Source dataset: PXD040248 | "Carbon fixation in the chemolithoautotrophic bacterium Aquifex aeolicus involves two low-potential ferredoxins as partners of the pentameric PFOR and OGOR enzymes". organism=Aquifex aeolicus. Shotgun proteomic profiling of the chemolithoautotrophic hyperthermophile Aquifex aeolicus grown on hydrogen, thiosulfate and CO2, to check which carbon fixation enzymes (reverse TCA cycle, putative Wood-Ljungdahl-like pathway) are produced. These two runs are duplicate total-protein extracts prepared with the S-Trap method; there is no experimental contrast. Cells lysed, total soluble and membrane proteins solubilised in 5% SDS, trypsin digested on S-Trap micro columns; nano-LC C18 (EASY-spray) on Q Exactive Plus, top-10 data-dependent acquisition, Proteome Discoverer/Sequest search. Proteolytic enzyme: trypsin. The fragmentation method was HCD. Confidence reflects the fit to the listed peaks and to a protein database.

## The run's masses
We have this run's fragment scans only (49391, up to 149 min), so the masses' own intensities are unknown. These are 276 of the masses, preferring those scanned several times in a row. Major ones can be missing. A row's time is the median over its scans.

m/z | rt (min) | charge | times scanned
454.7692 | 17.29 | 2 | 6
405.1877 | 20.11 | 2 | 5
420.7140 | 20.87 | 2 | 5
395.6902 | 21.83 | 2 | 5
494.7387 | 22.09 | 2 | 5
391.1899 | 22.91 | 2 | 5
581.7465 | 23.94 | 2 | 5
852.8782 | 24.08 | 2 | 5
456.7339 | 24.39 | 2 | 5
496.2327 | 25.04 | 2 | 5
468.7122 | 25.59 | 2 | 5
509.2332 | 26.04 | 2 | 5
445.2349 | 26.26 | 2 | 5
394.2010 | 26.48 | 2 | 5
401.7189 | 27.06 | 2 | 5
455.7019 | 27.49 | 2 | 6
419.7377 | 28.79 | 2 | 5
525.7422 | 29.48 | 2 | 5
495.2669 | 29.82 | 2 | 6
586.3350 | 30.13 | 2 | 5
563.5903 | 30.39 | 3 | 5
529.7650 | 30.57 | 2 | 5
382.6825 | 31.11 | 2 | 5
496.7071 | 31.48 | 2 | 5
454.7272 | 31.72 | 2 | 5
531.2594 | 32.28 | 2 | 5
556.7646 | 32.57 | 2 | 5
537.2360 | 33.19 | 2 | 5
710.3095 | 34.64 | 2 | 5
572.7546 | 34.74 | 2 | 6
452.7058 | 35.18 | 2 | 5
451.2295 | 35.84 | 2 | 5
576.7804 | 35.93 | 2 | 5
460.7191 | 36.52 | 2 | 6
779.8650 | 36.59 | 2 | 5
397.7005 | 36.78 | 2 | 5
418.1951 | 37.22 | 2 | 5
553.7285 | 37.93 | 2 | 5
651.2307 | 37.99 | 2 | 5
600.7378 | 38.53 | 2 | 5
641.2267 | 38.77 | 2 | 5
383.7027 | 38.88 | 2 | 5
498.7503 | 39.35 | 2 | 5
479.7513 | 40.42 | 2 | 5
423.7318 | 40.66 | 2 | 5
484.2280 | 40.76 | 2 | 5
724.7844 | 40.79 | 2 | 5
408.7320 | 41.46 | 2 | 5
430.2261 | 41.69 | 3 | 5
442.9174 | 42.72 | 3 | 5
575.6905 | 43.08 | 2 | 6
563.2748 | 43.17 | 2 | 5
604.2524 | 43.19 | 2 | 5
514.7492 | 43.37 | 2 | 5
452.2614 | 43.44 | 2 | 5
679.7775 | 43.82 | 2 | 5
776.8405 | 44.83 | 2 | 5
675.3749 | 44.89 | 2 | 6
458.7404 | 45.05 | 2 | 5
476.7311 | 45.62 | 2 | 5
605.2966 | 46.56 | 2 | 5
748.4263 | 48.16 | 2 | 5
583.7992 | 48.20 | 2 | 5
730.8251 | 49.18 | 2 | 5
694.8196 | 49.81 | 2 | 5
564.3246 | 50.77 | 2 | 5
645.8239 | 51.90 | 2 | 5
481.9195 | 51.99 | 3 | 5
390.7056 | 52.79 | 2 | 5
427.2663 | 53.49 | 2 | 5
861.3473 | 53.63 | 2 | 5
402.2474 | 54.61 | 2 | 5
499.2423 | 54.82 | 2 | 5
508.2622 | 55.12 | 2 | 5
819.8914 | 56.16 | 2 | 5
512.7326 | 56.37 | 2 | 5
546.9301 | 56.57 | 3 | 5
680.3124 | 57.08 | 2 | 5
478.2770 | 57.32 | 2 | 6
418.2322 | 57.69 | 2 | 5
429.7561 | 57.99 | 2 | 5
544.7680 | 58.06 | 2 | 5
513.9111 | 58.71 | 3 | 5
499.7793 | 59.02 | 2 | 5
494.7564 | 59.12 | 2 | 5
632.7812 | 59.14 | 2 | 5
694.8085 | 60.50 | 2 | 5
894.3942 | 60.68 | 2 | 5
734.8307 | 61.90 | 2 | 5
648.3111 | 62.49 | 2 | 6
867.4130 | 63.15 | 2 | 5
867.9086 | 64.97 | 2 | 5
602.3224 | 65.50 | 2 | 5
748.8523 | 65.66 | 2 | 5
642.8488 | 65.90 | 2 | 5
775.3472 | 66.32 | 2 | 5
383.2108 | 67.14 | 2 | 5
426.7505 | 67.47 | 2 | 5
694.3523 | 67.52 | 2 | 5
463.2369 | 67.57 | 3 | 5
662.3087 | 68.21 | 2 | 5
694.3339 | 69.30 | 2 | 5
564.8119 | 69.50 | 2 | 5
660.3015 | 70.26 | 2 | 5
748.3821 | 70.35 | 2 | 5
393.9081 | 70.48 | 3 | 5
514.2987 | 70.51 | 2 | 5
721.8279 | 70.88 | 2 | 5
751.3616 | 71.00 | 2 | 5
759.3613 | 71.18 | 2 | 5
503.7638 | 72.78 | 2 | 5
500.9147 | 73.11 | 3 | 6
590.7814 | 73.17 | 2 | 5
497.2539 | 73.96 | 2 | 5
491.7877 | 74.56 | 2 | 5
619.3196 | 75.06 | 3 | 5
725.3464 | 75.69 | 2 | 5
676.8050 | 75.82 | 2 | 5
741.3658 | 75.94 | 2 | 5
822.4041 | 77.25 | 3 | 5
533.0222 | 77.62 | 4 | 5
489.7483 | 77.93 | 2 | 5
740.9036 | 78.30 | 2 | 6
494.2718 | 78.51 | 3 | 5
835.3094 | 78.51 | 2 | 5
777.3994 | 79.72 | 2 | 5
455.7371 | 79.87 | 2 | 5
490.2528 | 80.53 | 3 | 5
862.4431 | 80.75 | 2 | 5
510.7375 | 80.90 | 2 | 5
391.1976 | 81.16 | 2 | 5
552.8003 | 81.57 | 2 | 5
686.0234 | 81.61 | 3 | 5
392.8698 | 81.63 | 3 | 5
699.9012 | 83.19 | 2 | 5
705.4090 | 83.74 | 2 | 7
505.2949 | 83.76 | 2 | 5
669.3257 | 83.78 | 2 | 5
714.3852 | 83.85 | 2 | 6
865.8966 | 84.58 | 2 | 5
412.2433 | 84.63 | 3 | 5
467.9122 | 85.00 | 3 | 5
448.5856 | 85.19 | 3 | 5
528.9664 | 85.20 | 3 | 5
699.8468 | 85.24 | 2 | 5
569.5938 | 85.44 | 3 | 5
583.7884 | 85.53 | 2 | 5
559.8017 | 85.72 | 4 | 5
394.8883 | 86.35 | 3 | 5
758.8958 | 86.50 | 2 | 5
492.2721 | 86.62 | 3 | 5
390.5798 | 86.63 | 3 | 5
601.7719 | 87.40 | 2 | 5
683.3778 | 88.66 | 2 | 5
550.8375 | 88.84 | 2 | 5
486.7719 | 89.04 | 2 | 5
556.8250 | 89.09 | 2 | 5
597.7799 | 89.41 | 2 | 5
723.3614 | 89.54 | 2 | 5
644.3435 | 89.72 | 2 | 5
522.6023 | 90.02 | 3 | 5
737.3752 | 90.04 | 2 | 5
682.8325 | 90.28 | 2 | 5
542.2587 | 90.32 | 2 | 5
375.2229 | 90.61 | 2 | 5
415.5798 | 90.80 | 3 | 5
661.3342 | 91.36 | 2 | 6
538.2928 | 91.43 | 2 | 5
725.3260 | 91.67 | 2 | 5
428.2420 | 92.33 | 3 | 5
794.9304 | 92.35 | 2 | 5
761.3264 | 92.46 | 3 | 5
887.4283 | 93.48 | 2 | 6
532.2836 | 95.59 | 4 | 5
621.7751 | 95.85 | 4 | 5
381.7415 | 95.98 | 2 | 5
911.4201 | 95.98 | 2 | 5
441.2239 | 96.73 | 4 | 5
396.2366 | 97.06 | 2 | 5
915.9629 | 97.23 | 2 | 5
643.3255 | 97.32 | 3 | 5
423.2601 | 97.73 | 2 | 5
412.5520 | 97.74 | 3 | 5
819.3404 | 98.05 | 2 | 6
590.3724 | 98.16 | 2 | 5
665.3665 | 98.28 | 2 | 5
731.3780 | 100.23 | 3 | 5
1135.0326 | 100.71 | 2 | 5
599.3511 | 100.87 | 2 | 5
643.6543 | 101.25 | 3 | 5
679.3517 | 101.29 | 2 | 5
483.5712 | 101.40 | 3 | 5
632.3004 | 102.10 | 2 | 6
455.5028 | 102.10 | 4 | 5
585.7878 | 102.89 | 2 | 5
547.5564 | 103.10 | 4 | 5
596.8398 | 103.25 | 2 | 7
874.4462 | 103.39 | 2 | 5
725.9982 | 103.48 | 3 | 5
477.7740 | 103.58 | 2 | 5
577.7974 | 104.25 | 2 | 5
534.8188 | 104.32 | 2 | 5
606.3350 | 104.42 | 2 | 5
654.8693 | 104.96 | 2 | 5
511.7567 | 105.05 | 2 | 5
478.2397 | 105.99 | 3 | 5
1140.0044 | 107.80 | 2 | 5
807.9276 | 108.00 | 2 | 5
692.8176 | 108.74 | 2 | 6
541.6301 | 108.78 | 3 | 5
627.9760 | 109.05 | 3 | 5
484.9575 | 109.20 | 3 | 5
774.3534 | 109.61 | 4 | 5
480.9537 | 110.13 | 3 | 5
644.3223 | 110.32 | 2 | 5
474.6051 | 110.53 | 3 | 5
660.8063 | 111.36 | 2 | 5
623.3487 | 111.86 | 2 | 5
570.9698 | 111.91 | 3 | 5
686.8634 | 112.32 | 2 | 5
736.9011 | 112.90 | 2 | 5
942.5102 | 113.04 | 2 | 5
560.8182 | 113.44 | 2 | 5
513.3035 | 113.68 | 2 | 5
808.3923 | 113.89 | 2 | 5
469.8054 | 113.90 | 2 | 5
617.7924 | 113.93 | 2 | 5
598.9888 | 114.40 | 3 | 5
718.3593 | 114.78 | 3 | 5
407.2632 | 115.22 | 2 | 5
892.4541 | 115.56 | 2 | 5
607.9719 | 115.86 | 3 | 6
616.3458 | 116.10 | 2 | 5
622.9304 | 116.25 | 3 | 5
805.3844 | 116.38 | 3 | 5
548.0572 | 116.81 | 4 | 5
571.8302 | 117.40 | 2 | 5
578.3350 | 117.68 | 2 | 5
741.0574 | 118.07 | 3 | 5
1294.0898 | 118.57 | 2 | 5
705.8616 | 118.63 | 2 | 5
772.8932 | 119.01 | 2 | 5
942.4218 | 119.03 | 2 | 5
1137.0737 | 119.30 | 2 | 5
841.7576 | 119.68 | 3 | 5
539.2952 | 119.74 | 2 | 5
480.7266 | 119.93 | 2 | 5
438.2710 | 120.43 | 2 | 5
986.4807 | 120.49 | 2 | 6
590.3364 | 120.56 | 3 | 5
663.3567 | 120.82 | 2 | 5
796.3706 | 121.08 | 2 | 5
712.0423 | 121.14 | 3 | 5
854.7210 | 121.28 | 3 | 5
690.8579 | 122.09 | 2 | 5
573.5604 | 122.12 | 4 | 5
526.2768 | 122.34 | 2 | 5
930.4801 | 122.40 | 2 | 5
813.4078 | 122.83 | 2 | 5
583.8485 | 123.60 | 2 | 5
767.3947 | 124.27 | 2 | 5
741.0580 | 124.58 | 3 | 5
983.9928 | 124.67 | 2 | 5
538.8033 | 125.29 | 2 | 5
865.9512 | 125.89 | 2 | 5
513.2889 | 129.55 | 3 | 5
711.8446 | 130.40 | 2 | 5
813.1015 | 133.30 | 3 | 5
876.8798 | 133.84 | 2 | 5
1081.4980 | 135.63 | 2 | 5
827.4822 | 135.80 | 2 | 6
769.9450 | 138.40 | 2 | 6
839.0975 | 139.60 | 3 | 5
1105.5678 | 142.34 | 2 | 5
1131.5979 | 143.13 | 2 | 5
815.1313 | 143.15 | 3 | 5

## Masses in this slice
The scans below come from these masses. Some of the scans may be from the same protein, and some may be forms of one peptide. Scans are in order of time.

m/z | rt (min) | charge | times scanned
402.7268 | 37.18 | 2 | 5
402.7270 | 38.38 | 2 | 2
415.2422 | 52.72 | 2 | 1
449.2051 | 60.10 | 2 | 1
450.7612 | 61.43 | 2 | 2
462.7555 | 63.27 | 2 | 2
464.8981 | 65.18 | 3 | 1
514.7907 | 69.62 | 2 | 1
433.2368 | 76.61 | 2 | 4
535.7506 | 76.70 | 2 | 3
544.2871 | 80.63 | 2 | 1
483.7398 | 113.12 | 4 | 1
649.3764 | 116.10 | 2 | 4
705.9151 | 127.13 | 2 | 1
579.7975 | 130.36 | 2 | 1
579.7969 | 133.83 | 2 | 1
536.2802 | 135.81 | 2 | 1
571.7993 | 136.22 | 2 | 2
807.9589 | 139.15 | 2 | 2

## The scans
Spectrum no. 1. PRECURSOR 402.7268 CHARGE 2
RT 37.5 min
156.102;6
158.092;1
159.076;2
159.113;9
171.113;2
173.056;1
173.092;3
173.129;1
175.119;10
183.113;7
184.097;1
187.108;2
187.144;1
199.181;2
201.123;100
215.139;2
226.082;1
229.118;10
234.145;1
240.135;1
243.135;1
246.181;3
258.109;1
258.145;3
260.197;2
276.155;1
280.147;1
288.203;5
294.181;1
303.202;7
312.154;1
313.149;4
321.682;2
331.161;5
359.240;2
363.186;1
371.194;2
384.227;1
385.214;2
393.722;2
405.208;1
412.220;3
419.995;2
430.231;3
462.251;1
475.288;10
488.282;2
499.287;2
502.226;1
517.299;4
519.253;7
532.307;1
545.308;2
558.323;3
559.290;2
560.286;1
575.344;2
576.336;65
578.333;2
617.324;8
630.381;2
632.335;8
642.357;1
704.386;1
Labelled peaks:
246.181  y2
303.202  y3
475.288  y5
576.336  y6
229.118  b2
558.323  y6-H2O
312.154  b3-H2O
201.123  a2
393.722  precursor-H2O++
159.076  TG internal
173.092  TA internal
187.144  IT-CO internal
215.139  IT internal
240.135  TGV-H2O internal
258.145  TGV internal
331.161  TATG internal
Proposed peptide: DITATGVK (85%)

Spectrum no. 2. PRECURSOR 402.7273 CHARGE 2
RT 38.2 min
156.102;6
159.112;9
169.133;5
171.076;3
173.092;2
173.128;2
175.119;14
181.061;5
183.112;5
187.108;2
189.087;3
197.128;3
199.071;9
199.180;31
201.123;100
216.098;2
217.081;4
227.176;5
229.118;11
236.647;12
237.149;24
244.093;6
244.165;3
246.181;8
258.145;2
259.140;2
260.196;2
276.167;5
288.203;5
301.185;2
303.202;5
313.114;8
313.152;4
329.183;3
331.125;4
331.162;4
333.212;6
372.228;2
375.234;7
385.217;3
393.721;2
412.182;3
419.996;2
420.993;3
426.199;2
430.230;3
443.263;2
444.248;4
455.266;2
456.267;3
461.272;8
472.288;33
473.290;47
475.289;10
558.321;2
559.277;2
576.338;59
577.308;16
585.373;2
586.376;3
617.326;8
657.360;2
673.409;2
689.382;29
The same precursor as scan 1. Recurring here: that scan's b2, y2, y3, y5 and y6.
Labelled peaks:
246.181  y2
303.202  y3
475.289  y5
576.338  y6
229.118  b2
559.277  b6
558.321  y6-H2O
201.123  a2
393.721  precursor-H2O++
258.145  TGV internal
329.183  ATGV internal
331.162  TATG internal
Proposed peptide: DITATGVK (85%)

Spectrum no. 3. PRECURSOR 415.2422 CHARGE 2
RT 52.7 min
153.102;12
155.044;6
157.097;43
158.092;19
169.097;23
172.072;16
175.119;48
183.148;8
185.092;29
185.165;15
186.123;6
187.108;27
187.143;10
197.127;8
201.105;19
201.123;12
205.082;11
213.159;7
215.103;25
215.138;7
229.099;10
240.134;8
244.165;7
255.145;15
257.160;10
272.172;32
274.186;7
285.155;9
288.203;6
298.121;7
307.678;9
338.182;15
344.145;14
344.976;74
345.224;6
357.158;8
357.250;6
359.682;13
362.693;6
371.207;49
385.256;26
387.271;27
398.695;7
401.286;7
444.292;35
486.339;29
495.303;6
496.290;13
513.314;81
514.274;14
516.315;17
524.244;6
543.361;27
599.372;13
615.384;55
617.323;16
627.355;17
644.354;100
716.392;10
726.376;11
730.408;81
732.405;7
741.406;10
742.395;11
Labelled peaks:
175.119  y1
274.186  y2
387.271  y3
486.339  y4
615.384  y5
730.408  y6
215.103  b2
344.145  b3
158.092  y1-NH3
257.160  y2-NH3
187.108  a2
Proposed peptide: VDEVLVR (99%)

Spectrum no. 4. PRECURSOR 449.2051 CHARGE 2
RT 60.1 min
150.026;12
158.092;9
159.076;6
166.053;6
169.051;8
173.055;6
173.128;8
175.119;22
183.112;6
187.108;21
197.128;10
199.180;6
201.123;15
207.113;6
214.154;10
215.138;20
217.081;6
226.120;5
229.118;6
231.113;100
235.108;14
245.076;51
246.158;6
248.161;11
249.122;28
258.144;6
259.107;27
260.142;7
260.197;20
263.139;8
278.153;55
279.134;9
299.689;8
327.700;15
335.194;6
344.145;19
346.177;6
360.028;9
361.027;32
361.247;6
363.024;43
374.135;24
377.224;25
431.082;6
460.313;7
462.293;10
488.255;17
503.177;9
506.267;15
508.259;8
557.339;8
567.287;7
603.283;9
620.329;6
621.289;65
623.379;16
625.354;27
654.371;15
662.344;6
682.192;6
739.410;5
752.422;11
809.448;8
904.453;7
Labelled peaks:
278.153  y2
377.224  y3
506.267  y4
621.289  y5
260.142  y2-H2O
488.255  y4-H2O
603.283  y5-H2O
259.107  b2-H2O
374.135  b3-H2O
503.177  b4-H2O
249.122  a2
344.145  DEV internal
Proposed peptide: EFDEVMK (98%)

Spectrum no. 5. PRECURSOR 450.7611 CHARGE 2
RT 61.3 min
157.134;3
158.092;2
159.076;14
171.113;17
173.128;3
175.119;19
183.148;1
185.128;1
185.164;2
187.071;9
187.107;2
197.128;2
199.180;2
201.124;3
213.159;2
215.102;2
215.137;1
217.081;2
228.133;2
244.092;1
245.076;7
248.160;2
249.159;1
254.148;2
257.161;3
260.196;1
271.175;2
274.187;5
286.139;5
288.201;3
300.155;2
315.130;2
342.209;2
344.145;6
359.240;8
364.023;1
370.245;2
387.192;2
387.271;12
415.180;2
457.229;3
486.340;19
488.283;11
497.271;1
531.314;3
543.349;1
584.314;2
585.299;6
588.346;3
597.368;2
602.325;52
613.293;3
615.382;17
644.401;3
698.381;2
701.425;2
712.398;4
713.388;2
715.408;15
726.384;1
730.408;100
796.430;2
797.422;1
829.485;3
Against scan 3, this peptide measures about 71.04 Da heavier. Recurring here: that scan's y1, y2, y3, y4, y5 and y6. Moved by the same mass: scan 3's b2 to 286.139 (b3 here), b3 to 415.180 (b4 here).
Labelled peaks:
175.119  y1
274.187  y2
387.271  y3
486.340  y4
615.382  y5
730.408  y6
829.485  y7
171.113  b2
286.139  b3
415.180  b4
158.092  y1-NH3
257.161  y2-NH3
370.245  y3-NH3
597.368  y5-H2O
712.398  y6-H2O
713.388  y6-NH3
185.164  VL-CO internal
187.107  VD-CO internal
213.159  VL internal
215.102  VD internal
217.081  DE-CO internal
245.076  DE internal
344.145  VDE internal
457.229  DEVL internal
Proposed peptide: AVDEVLVR (99%)

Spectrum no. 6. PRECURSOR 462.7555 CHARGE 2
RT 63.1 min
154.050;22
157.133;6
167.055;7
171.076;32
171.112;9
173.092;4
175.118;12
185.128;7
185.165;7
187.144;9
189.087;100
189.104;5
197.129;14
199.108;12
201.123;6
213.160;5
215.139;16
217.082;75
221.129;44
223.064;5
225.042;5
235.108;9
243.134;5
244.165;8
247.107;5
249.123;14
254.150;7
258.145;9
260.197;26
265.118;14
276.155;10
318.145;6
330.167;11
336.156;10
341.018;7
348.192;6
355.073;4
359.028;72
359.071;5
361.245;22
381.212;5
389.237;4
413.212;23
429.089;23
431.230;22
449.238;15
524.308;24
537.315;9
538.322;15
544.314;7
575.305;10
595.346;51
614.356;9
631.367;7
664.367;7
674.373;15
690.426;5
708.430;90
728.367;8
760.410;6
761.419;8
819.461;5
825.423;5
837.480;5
Labelled peaks:
260.197  y2
361.245  y3
524.308  y4
595.346  y5
708.430  y6
837.480  y7
217.082  b2
330.167  b3
690.426  y6-H2O
819.461  y7-H2O
189.087  a2
157.133  LA-CO internal
185.128  LA internal
187.144  TI-CO internal
197.129  TI-H2O internal
215.139  TI internal
235.108  AY internal
243.134  EL internal
247.107  YT-H2O internal
265.118  YT internal
318.145  AYT-H2O internal
336.156  AYT internal
348.192  LAY internal
449.238  LAYT internal
Proposed peptide: SELAYTIK (99%)

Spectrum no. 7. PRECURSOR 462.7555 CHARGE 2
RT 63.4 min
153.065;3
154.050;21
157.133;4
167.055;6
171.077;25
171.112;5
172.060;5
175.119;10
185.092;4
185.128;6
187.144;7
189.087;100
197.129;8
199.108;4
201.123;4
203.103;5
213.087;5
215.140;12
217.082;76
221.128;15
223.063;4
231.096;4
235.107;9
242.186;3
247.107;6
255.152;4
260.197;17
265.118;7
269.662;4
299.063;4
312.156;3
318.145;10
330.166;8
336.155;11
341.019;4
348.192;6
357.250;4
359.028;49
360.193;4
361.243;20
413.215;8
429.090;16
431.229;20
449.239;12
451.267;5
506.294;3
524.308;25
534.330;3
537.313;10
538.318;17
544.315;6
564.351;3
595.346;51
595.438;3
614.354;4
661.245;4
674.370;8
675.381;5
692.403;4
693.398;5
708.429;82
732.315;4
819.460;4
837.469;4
The same precursor as scan 6 and at about the same time. Shared peaks include that scan's b2, b3, y2, y3, y4, y5, y6 and y7.
Labelled peaks:
260.197  y2
361.243  y3
524.308  y4
595.346  y5
708.429  y6
837.469  y7
217.082  b2
330.166  b3
242.186  y2-H2O
506.294  y4-H2O
819.460  y7-H2O
312.156  b3-H2O
189.087  a2
157.133  LA-CO internal
185.128  LA internal
187.144  TI-CO internal
197.129  TI-H2O internal
215.140  TI internal
235.107  AY internal
247.107  YT-H2O internal
265.118  YT internal
318.145  AYT-H2O internal
336.155  AYT internal
348.192  LAY internal
449.239  LAYT internal
Proposed peptide: SELAYTIK (99%)

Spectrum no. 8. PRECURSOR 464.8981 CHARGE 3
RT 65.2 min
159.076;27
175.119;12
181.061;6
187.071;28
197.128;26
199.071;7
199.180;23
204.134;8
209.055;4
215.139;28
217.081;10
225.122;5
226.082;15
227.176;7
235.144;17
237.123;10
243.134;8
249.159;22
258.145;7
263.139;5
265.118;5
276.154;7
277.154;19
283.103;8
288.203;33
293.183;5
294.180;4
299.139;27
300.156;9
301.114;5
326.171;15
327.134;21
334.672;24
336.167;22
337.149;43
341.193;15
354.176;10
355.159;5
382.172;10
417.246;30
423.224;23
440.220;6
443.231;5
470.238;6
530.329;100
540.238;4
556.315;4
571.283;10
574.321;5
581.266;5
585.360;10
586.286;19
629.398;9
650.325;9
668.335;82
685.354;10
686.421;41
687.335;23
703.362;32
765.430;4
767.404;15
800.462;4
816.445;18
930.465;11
Labelled peaks:
204.134  y2
341.193  y3
470.238  y4
571.283  y5
668.335  y6
334.672  y6++
767.404  y7
930.465  y8
187.071  b2
300.156  b3
650.325  y6-H2O
159.076  a2
440.220  LYY internal
Proposed peptide: GELYYVPTEHGK (99%)

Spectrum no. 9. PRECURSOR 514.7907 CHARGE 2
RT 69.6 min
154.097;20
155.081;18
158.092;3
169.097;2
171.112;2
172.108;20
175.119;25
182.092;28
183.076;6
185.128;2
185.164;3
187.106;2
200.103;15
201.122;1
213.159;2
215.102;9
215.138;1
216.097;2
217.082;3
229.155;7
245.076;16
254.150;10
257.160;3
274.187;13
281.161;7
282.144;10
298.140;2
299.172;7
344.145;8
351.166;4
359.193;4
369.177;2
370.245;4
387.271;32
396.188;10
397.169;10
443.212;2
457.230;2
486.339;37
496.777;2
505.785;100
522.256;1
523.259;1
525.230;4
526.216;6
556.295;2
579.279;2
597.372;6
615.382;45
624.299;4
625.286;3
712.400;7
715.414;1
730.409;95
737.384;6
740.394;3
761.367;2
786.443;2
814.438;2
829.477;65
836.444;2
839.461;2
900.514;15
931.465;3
Compared with scan 5, this peptide measures about 128.06 Da heavier. Recurring here: that scan's y1, y2, y3, y4, y5, y6 and y7. Shifted by that mass: that scan's b2 to 299.172 (b3 here).
Labelled peaks:
175.119  y1
274.187  y2
387.271  y3
486.339  y4
615.382  y5
730.409  y6
829.477  y7
900.514  y8
200.103  b2
299.172  b3
158.092  y1-NH3
257.160  y2-NH3
370.245  y3-NH3
597.372  y5-H2O
712.400  y6-H2O
182.092  b2-H2O
183.076  b2-NH3
281.161  b3-H2O
282.144  b3-NH3
396.188  b4-H2O
397.169  b4-NH3
525.230  b5-H2O
526.216  b5-NH3
624.299  b6-H2O
625.286  b6-NH3
737.384  b7-H2O
836.444  b8-H2O
172.108  a2
505.785  precursor-H2O++
171.112  AV internal
185.164  VL-CO internal
187.106  VD-CO internal
213.159  VL internal
215.102  VD internal
217.082  DE-CO internal
245.076  DE internal
344.145  VDE internal
443.212  VDEV internal
457.230  DEVL internal
Proposed peptide: QAVDEVLVR (99%)

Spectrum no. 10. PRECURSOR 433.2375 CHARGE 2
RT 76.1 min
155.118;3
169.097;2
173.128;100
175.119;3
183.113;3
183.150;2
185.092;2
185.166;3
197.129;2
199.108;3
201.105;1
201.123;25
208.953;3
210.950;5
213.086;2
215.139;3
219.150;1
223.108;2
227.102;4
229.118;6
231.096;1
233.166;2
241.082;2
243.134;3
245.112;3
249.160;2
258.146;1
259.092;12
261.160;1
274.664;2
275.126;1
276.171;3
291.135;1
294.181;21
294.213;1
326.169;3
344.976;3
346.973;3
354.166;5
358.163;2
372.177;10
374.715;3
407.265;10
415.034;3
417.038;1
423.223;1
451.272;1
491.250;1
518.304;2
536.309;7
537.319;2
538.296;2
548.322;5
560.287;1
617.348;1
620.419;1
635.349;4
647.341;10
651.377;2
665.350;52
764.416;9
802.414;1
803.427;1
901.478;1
Labelled peaks:
294.181  y2
407.265  y3
536.309  y4
665.350  y5
764.416  y6
201.123  b2
276.171  y2-H2O
647.341  y5-H2O
183.113  b2-H2O
173.128  a2
215.139  EL-CO internal
229.118  VE internal
231.096  EE-CO internal
233.166  LF-CO internal
241.082  EE-H2O internal
243.134  EL internal
259.092  EE internal
261.160  LF internal
354.166  EEL-H2O internal
358.163  VEE internal
372.177  EEL internal
Proposed peptide: TVEELFK (99%)

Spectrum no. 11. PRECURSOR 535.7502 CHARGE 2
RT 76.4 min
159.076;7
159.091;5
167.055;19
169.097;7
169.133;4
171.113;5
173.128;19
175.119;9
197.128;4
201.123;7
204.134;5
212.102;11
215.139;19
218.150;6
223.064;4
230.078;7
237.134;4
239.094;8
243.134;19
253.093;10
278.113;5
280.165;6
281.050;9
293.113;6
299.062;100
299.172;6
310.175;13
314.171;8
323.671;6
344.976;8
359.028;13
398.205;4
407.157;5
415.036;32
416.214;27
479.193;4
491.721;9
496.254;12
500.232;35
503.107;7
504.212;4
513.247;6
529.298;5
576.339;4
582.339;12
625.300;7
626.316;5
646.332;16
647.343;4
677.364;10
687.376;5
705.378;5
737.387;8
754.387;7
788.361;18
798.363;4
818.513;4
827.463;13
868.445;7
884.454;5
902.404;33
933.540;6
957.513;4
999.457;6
Labelled peaks:
310.175  y2
496.254  y3
625.300  y4
788.361  y5
902.404  y6
999.457  y7
500.232  y7++
169.097  b2
491.721  y7-NH3++
407.157  NYE internal
479.193  YEW internal
504.212  PNYE internal
159.091  imm(W)
Proposed peptide: APNYEWYK (99%)

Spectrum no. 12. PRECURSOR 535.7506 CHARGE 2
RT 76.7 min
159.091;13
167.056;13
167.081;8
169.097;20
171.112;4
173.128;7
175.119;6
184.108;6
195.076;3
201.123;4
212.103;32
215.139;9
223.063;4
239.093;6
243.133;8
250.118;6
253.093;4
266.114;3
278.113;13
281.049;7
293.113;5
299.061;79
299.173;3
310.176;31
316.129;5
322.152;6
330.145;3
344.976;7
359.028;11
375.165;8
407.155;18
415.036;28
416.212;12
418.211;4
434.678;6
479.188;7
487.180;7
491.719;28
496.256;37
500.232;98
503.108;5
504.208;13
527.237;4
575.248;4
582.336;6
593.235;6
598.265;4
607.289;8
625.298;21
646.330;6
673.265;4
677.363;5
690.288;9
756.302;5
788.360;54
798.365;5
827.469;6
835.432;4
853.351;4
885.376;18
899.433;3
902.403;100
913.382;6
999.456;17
The same precursor as scan 11 and at about the same time. Recurring here: that scan's b2, y2, y3, y4, y5, y6, y7 and y7++.
Labelled peaks:
310.176  y2
496.256  y3
625.298  y4
788.360  y5
902.403  y6
999.456  y7
500.232  y7++
169.097  b2
575.248  b5
607.289  y4-H2O
885.376  y6-NH3
491.719  y7-NH3++
266.114  b3-NH3
527.237  precursor-NH3++
184.108  PN-CO internal
212.103  PN internal
250.118  NY-CO internal
278.113  NY internal
293.113  YE internal
316.129  EW internal
375.165  PNY internal
407.155  NYE internal
504.208  PNYE internal
593.235  NYEW internal
690.288  PNYEW internal
853.351  PNYEWY internal
159.091  imm(W)
Proposed peptide: APNYEWYK (99%)

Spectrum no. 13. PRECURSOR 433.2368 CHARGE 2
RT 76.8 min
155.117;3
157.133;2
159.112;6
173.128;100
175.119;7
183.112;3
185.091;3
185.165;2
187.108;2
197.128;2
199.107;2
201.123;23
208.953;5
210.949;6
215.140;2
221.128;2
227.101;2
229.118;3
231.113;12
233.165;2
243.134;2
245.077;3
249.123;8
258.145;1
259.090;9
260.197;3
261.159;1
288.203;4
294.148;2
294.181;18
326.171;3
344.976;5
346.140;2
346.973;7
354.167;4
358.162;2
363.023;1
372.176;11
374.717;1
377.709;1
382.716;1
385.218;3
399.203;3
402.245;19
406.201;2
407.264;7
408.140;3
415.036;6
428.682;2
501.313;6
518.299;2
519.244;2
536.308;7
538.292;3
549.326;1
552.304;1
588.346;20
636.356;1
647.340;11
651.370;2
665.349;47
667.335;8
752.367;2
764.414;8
The same precursor as scan 10. Shared peaks include scan 10's b2, y2, y3, y4, y5 and y6.
Labelled peaks:
294.181  y2
407.264  y3
536.308  y4
665.349  y5
764.414  y6
382.716  y6++
201.123  b2
518.299  y4-H2O
647.340  y5-H2O
183.112  b2-H2O
173.128  a2
215.140  EL-CO internal
229.118  VE internal
233.165  LF-CO internal
243.134  EL internal
261.159  LF internal
354.167  EEL-H2O internal
358.162  VEE internal
372.176  EEL internal
519.244  EELF internal
Proposed peptide: TVEELFK (98%)

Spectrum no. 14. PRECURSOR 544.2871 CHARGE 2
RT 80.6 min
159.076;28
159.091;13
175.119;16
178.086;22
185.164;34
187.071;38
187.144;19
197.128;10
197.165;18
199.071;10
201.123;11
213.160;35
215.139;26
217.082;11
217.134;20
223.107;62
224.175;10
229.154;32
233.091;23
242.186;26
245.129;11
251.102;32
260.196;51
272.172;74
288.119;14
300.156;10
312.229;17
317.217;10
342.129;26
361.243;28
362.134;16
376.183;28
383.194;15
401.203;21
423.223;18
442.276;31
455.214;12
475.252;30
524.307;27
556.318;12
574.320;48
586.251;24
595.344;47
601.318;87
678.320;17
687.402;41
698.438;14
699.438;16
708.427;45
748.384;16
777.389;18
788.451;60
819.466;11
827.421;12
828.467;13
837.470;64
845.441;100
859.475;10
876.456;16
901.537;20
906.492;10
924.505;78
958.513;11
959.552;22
Against scan 6, this peptide measures about 163.06 Da heavier. Recurring here: that scan's y2, y3, y4, y5, y6 and y7.
Labelled peaks:
260.196  y2
361.243  y3
524.307  y4
595.344  y5
708.427  y6
837.470  y7
924.505  y8
251.102  b2
242.186  y2-H2O
819.466  y7-H2O
906.492  y8-H2O
233.091  b2-H2O
362.134  b3-H2O
223.107  a2
401.203  SELA internal
Proposed peptide: YSELAYTIK (99%)

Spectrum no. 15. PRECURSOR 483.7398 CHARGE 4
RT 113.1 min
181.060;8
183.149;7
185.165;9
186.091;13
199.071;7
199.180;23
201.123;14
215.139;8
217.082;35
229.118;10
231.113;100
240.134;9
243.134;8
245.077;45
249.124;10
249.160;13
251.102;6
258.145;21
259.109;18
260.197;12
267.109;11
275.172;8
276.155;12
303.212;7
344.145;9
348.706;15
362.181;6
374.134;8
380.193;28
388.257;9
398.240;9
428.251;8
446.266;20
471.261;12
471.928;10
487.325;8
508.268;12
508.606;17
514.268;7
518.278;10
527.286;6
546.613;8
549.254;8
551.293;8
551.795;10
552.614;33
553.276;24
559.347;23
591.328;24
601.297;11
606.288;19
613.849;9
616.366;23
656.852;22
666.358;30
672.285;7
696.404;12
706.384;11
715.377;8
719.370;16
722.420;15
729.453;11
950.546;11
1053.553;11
Labelled peaks:
276.155  y2
446.266  y4
559.347  y5
696.404  y6
348.706  y6++
398.240  y7++
1053.553  y9
527.286  y9++
591.328  y10++
656.852  y11++
706.384  y12++
471.261  y12+++
514.268  y13+++
552.614  y14+++
258.145  y2-H2O
428.251  y4-H2O
518.278  y9-H2O++
259.109  b2-H2O
374.134  b3-H2O
249.124  a2
344.145  DEV internal
Proposed peptide: EFDEVMKEEVHLAVEK (99%)

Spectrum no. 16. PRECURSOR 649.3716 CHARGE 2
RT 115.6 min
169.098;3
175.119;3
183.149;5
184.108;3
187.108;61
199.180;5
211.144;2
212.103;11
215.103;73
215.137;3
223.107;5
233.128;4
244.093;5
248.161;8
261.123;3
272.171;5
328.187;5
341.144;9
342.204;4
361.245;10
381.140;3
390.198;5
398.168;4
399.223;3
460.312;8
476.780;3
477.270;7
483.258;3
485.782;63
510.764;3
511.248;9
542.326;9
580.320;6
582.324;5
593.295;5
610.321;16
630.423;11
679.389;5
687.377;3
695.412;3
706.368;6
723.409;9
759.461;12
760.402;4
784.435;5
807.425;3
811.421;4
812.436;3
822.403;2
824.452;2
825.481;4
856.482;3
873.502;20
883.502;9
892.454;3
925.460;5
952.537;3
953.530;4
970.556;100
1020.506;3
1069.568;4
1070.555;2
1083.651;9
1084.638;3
Labelled peaks:
248.161  y2
361.245  y3
460.312  y4
630.423  y6
759.461  y7
873.502  y8
970.556  y9
485.782  y9++
1083.651  y10
542.326  y10++
215.103  b2
328.187  b3
856.482  y8-NH3
953.530  y9-NH3
476.780  y9-H2O++
477.270  y9-NH3++
187.108  a2
183.149  LP-CO internal
184.108  PN-CO internal
211.144  LP internal
212.103  PN internal
215.137  LT internal
244.093  NE internal
341.144  PNE internal
398.168  PNEG internal
399.223  EGLV internal
511.248  PNEGL internal
610.321  PNEGLV internal
Proposed peptide: DVLPNEGLVLTK (99%)

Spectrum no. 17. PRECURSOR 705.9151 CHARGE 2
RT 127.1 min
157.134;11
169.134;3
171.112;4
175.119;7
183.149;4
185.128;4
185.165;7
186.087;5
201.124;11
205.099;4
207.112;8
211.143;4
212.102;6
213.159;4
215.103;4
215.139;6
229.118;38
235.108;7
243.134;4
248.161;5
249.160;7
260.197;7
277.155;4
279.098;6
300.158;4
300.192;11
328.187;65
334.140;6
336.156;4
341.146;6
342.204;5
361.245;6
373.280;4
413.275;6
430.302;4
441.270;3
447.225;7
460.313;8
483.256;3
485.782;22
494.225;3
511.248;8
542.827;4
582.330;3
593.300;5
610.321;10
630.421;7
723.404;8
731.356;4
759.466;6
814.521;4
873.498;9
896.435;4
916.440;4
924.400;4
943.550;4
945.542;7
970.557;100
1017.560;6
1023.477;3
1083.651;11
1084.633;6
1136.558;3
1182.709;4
Against scan 16, this peptide measures about 113.09 Da heavier. The peaks in common include that scan's y2, y3, y4, y6, y7, y8, y9 and y9++. Moved by the same mass: scan 16's b2 to 328.187 (b3 here), b3 to 441.270 (b4 here).
Labelled peaks:
248.161  y2
361.245  y3
460.313  y4
630.421  y6
759.466  y7
873.498  y8
970.557  y9
485.782  y9++
1182.709  y11
229.118  b2
328.187  b3
441.270  b4
201.124  a2
300.192  a3
413.275  a4
171.112  GL internal
183.149  LP-CO internal
185.165  VL-CO internal
211.143  LP internal
212.102  PN internal
213.159  VL internal
215.103  DV internal
215.139  LT internal
300.158  EGL internal
341.146  PNE internal
511.248  PNEGL internal
610.321  PNEGLV internal
Proposed peptide: LDVLPNEGLVLTK (99%)

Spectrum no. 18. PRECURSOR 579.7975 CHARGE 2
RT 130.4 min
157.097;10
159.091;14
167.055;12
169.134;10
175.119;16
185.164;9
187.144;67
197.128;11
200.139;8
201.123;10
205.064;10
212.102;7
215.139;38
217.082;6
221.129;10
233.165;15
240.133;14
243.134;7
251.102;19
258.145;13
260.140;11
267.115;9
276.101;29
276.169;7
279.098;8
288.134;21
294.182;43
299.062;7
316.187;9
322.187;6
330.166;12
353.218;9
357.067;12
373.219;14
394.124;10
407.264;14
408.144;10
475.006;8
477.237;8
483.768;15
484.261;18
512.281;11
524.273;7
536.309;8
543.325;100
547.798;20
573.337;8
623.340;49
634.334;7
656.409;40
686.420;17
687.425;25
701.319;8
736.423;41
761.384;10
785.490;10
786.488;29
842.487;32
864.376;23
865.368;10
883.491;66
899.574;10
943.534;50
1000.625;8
Labelled peaks:
294.182  y2
407.264  y3
536.309  y4
623.340  y5
736.423  y6
883.491  y7
276.101  b3
276.169  y2-H2O
212.102  b3-CH4SO
547.798  precursor-CH4SO++
330.166  LSE internal
477.237  FLSE internal
Proposed peptide: AGM[Oxidation]FLSELFK (99%)
Looks chimeric with: TLTWLPSLAR (2+), giving y1 175.119, b2 215.139, b3 316.187, y5 543.325, y6 656.409, y7 842.487, y8 943.534

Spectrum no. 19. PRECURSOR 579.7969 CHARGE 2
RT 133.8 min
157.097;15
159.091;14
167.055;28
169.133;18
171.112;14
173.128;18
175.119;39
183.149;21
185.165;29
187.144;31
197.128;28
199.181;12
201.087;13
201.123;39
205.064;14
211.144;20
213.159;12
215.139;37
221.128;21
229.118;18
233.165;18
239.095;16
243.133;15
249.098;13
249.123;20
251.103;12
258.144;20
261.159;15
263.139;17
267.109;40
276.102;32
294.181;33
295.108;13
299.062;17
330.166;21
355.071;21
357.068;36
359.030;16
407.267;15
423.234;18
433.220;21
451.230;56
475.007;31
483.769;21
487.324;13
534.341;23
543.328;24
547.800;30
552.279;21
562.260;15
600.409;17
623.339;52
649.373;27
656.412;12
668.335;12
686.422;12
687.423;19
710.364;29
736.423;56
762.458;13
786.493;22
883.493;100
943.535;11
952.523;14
The same precursor as scan 18, but 3 min later. The peaks in common include scan 18's b3, y2, y3, y5, y6 and y7.
Labelled peaks:
294.181  y2
407.267  y3
623.339  y5
736.423  y6
883.493  y7
276.102  b3
547.800  precursor-CH4SO++
Proposed peptide: AGM[Oxidation]FLSELFK (99%)

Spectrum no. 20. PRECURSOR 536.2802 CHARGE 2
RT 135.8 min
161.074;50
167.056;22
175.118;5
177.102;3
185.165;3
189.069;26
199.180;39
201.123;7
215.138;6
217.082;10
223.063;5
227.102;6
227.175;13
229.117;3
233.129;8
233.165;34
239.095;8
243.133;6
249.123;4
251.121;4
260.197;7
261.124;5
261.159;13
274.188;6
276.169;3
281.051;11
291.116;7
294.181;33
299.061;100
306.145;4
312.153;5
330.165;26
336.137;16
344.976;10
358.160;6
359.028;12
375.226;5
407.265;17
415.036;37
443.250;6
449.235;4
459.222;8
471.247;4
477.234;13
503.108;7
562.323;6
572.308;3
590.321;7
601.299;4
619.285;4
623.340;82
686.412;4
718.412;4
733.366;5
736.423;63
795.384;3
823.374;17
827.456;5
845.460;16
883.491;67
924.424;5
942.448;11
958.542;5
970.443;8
Relative to scan 19, the neutral mass is about 87.03 Da lighter. The peaks in common include scan 19's y2, y3, y5, y6 and y7. Shifted by that mass: that scan's b3 to 189.069 (b2 here).
Labelled peaks:
294.181  y2
407.265  y3
623.340  y5
736.423  y6
883.491  y7
189.069  b2
336.137  b3
276.169  y2-H2O
718.412  y6-H2O
161.074  a2
312.153  LSE-H2O internal
330.165  LSE internal
443.250  LSEL internal
477.234  FLSE internal
Proposed peptide: GMFLSELFK (99%)

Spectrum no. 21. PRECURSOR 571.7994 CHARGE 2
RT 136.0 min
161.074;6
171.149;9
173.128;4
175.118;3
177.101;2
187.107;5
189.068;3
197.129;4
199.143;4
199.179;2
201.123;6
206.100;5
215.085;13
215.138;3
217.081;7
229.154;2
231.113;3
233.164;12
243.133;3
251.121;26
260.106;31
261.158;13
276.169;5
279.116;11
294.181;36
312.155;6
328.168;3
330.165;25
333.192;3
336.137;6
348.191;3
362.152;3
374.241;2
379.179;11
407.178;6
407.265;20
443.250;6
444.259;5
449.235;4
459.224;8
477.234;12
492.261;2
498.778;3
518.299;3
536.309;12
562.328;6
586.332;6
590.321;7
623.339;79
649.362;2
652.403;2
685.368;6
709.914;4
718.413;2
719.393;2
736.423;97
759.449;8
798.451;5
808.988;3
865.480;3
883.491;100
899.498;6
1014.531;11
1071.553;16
Relative to scan 19, this peptide measures about 16.00 Da lighter. Shared peaks include that scan's y2, y3, y5, y6 and y7. Shifted by that mass: that scan's b3 to 260.106.
Labelled peaks:
294.181  y2
407.265  y3
536.309  y4
623.339  y5
736.423  y6
883.491  y7
1014.531  y8
1071.553  y9
260.106  b3
407.178  b4
276.169  y2-H2O
518.299  y4-H2O
718.413  y6-H2O
719.393  y6-NH3
865.480  y7-H2O
379.179  a4
161.074  GM-CO internal
173.128  LS-CO internal
189.068  GM internal
201.123  LS internal
215.138  EL-CO internal
217.081  SE internal
233.164  FL-CO internal
243.133  EL internal
251.121  MF-CO internal
261.158  FL internal
279.116  MF internal
312.155  LSE-H2O internal
330.165  LSE internal
336.137  GMF internal
348.191  FLS internal
443.250  LSEL internal
477.234  FLSE internal
Proposed peptide: AGMFLSELFK (99%)

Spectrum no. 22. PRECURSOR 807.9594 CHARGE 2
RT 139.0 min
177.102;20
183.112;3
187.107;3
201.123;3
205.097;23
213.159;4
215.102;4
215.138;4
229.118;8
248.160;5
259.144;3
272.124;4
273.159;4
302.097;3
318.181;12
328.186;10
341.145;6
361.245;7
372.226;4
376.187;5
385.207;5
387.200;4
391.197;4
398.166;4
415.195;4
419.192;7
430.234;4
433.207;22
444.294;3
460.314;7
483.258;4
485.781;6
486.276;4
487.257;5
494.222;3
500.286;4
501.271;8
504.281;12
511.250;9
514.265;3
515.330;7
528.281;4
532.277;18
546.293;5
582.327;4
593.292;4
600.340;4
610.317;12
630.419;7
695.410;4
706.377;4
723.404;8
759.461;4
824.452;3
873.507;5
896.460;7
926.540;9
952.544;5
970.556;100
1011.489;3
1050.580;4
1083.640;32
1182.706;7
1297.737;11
Compared with scan 17, the neutral mass is about 204.09 Da heavier. The peaks in common include scan 17's y3, y4, y6, y7, y8, y9, y9++ and y11. Shifted by that mass: scan 17's b2 to 433.207 (b4 here), b3 to 532.277 (b5 here).
Labelled peaks:
248.160  y2
361.245  y3
460.314  y4
630.419  y6
759.461  y7
873.507  y8
970.556  y9
485.781  y9++
1083.640  y10
1182.706  y11
1297.737  y12
205.097  b2
318.181  b3
433.207  b4
532.277  b5
952.544  y9-H2O
415.195  b4-H2O
514.265  b5-H2O
177.102  a2
504.281  a5
187.107  DV-CO internal
201.123  LD-CO internal
213.159  VL internal
215.102  DV internal
215.138  LT internal
229.118  LD internal
328.186  LDV internal
341.145  PNE internal
376.187  FLD internal
398.166  PNEG internal
511.250  PNEGL internal
610.317  PNEGLV internal
Proposed peptide: GFLDVLPNEGLVLTK (99%)

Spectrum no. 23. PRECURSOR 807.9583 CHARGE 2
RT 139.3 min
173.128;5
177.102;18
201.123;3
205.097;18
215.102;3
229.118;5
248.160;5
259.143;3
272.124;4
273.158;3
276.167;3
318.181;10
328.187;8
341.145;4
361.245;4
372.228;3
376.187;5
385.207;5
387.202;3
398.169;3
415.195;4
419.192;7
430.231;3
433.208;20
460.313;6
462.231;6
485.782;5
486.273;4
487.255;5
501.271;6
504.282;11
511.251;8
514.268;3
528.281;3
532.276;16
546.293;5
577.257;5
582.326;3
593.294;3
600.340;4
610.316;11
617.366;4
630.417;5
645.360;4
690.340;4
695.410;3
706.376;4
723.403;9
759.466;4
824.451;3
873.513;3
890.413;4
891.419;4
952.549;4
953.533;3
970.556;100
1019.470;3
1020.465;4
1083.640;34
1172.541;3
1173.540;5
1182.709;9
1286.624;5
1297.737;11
Same precursor as scan 22 and at about the same time. Shared peaks include that scan's y4, y6, y7, y9, y9++, y10, y11 and y12.
Labelled peaks:
248.160  y2
361.245  y3
460.313  y4
630.417  y6
759.466  y7
970.556  y9
485.782  y9++
1083.640  y10
1182.709  y11
1297.737  y12
205.097  b2
318.181  b3
433.208  b4
532.276  b5
645.360  b6
952.549  y9-H2O
953.533  y9-NH3
415.195  b4-H2O
514.268  b5-H2O
177.102  a2
504.282  a5
617.366  a6
201.123  LD-CO internal
215.102  DV internal
229.118  LD internal
328.187  LDV internal
341.145  PNE internal
376.187  FLD internal
398.169  PNEG internal
511.251  PNEGL internal
610.316  PNEGLV internal
Proposed peptide: GFLDVLPNEGLVLTK (99%)

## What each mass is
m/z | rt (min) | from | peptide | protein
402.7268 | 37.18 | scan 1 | DITATGVK | DUF505 domain-containing protein (O66955)
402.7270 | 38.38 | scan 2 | DITATGVK | DUF505 domain-containing protein (O66955)
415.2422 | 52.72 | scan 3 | VDEVLVR | DUF505 domain-containing protein (O66955)
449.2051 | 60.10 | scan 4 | EFDEVMK | DUF505 domain-containing protein (O66955)
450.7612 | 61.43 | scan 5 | AVDEVLVR | DUF505 domain-containing protein (O66955)
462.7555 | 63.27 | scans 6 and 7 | SELAYTIK | DUF505 domain-containing protein (O66955)
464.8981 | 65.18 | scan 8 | GELYYVPTEHGK | DUF505 domain-containing protein (O66955)
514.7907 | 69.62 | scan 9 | QAVDEVLVR | DUF505 domain-containing protein (O66955)
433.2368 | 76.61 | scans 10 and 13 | TVEELFK | DUF505 domain-containing protein (O66955)
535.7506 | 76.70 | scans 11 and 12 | APNYEWYK | DUF505 domain-containing protein (O66955)
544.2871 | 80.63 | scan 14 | YSELAYTIK | DUF505 domain-containing protein (O66955)
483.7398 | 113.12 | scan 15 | EFDEVMKEEVHLAVEK | DUF505 domain-containing protein (O66955)
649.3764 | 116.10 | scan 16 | DVLPNEGLVLTK | DUF505 domain-containing protein (O66955)
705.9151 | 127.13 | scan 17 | LDVLPNEGLVLTK | DUF505 domain-containing protein (O66955)
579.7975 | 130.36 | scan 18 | AGM[Oxidation]FLSELFK | DUF505 domain-containing protein (O66955)
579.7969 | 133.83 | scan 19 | AGM[Oxidation]FLSELFK | DUF505 domain-containing protein (O66955)
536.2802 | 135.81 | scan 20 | GMFLSELFK | DUF505 domain-containing protein (O66955)
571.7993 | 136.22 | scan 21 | AGMFLSELFK | DUF505 domain-containing protein (O66955)
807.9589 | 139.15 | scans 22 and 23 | GFLDVLPNEGLVLTK | DUF505 domain-containing protein (O66955)

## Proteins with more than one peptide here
- Scans 1, 2, 3, 4, 5, 6, 7, 8, 9, 10, 11, 12, 13, 14, 15, 16, 17, 18, 19, 20, 21, 22 and 23: 16 peptides of DUF505 domain-containing protein (aq_752, O66955). These scans cover residues 367-373, 411-422, 435-442, 453-469, 480-488, 507-532 and 537-551 of its 656 residues.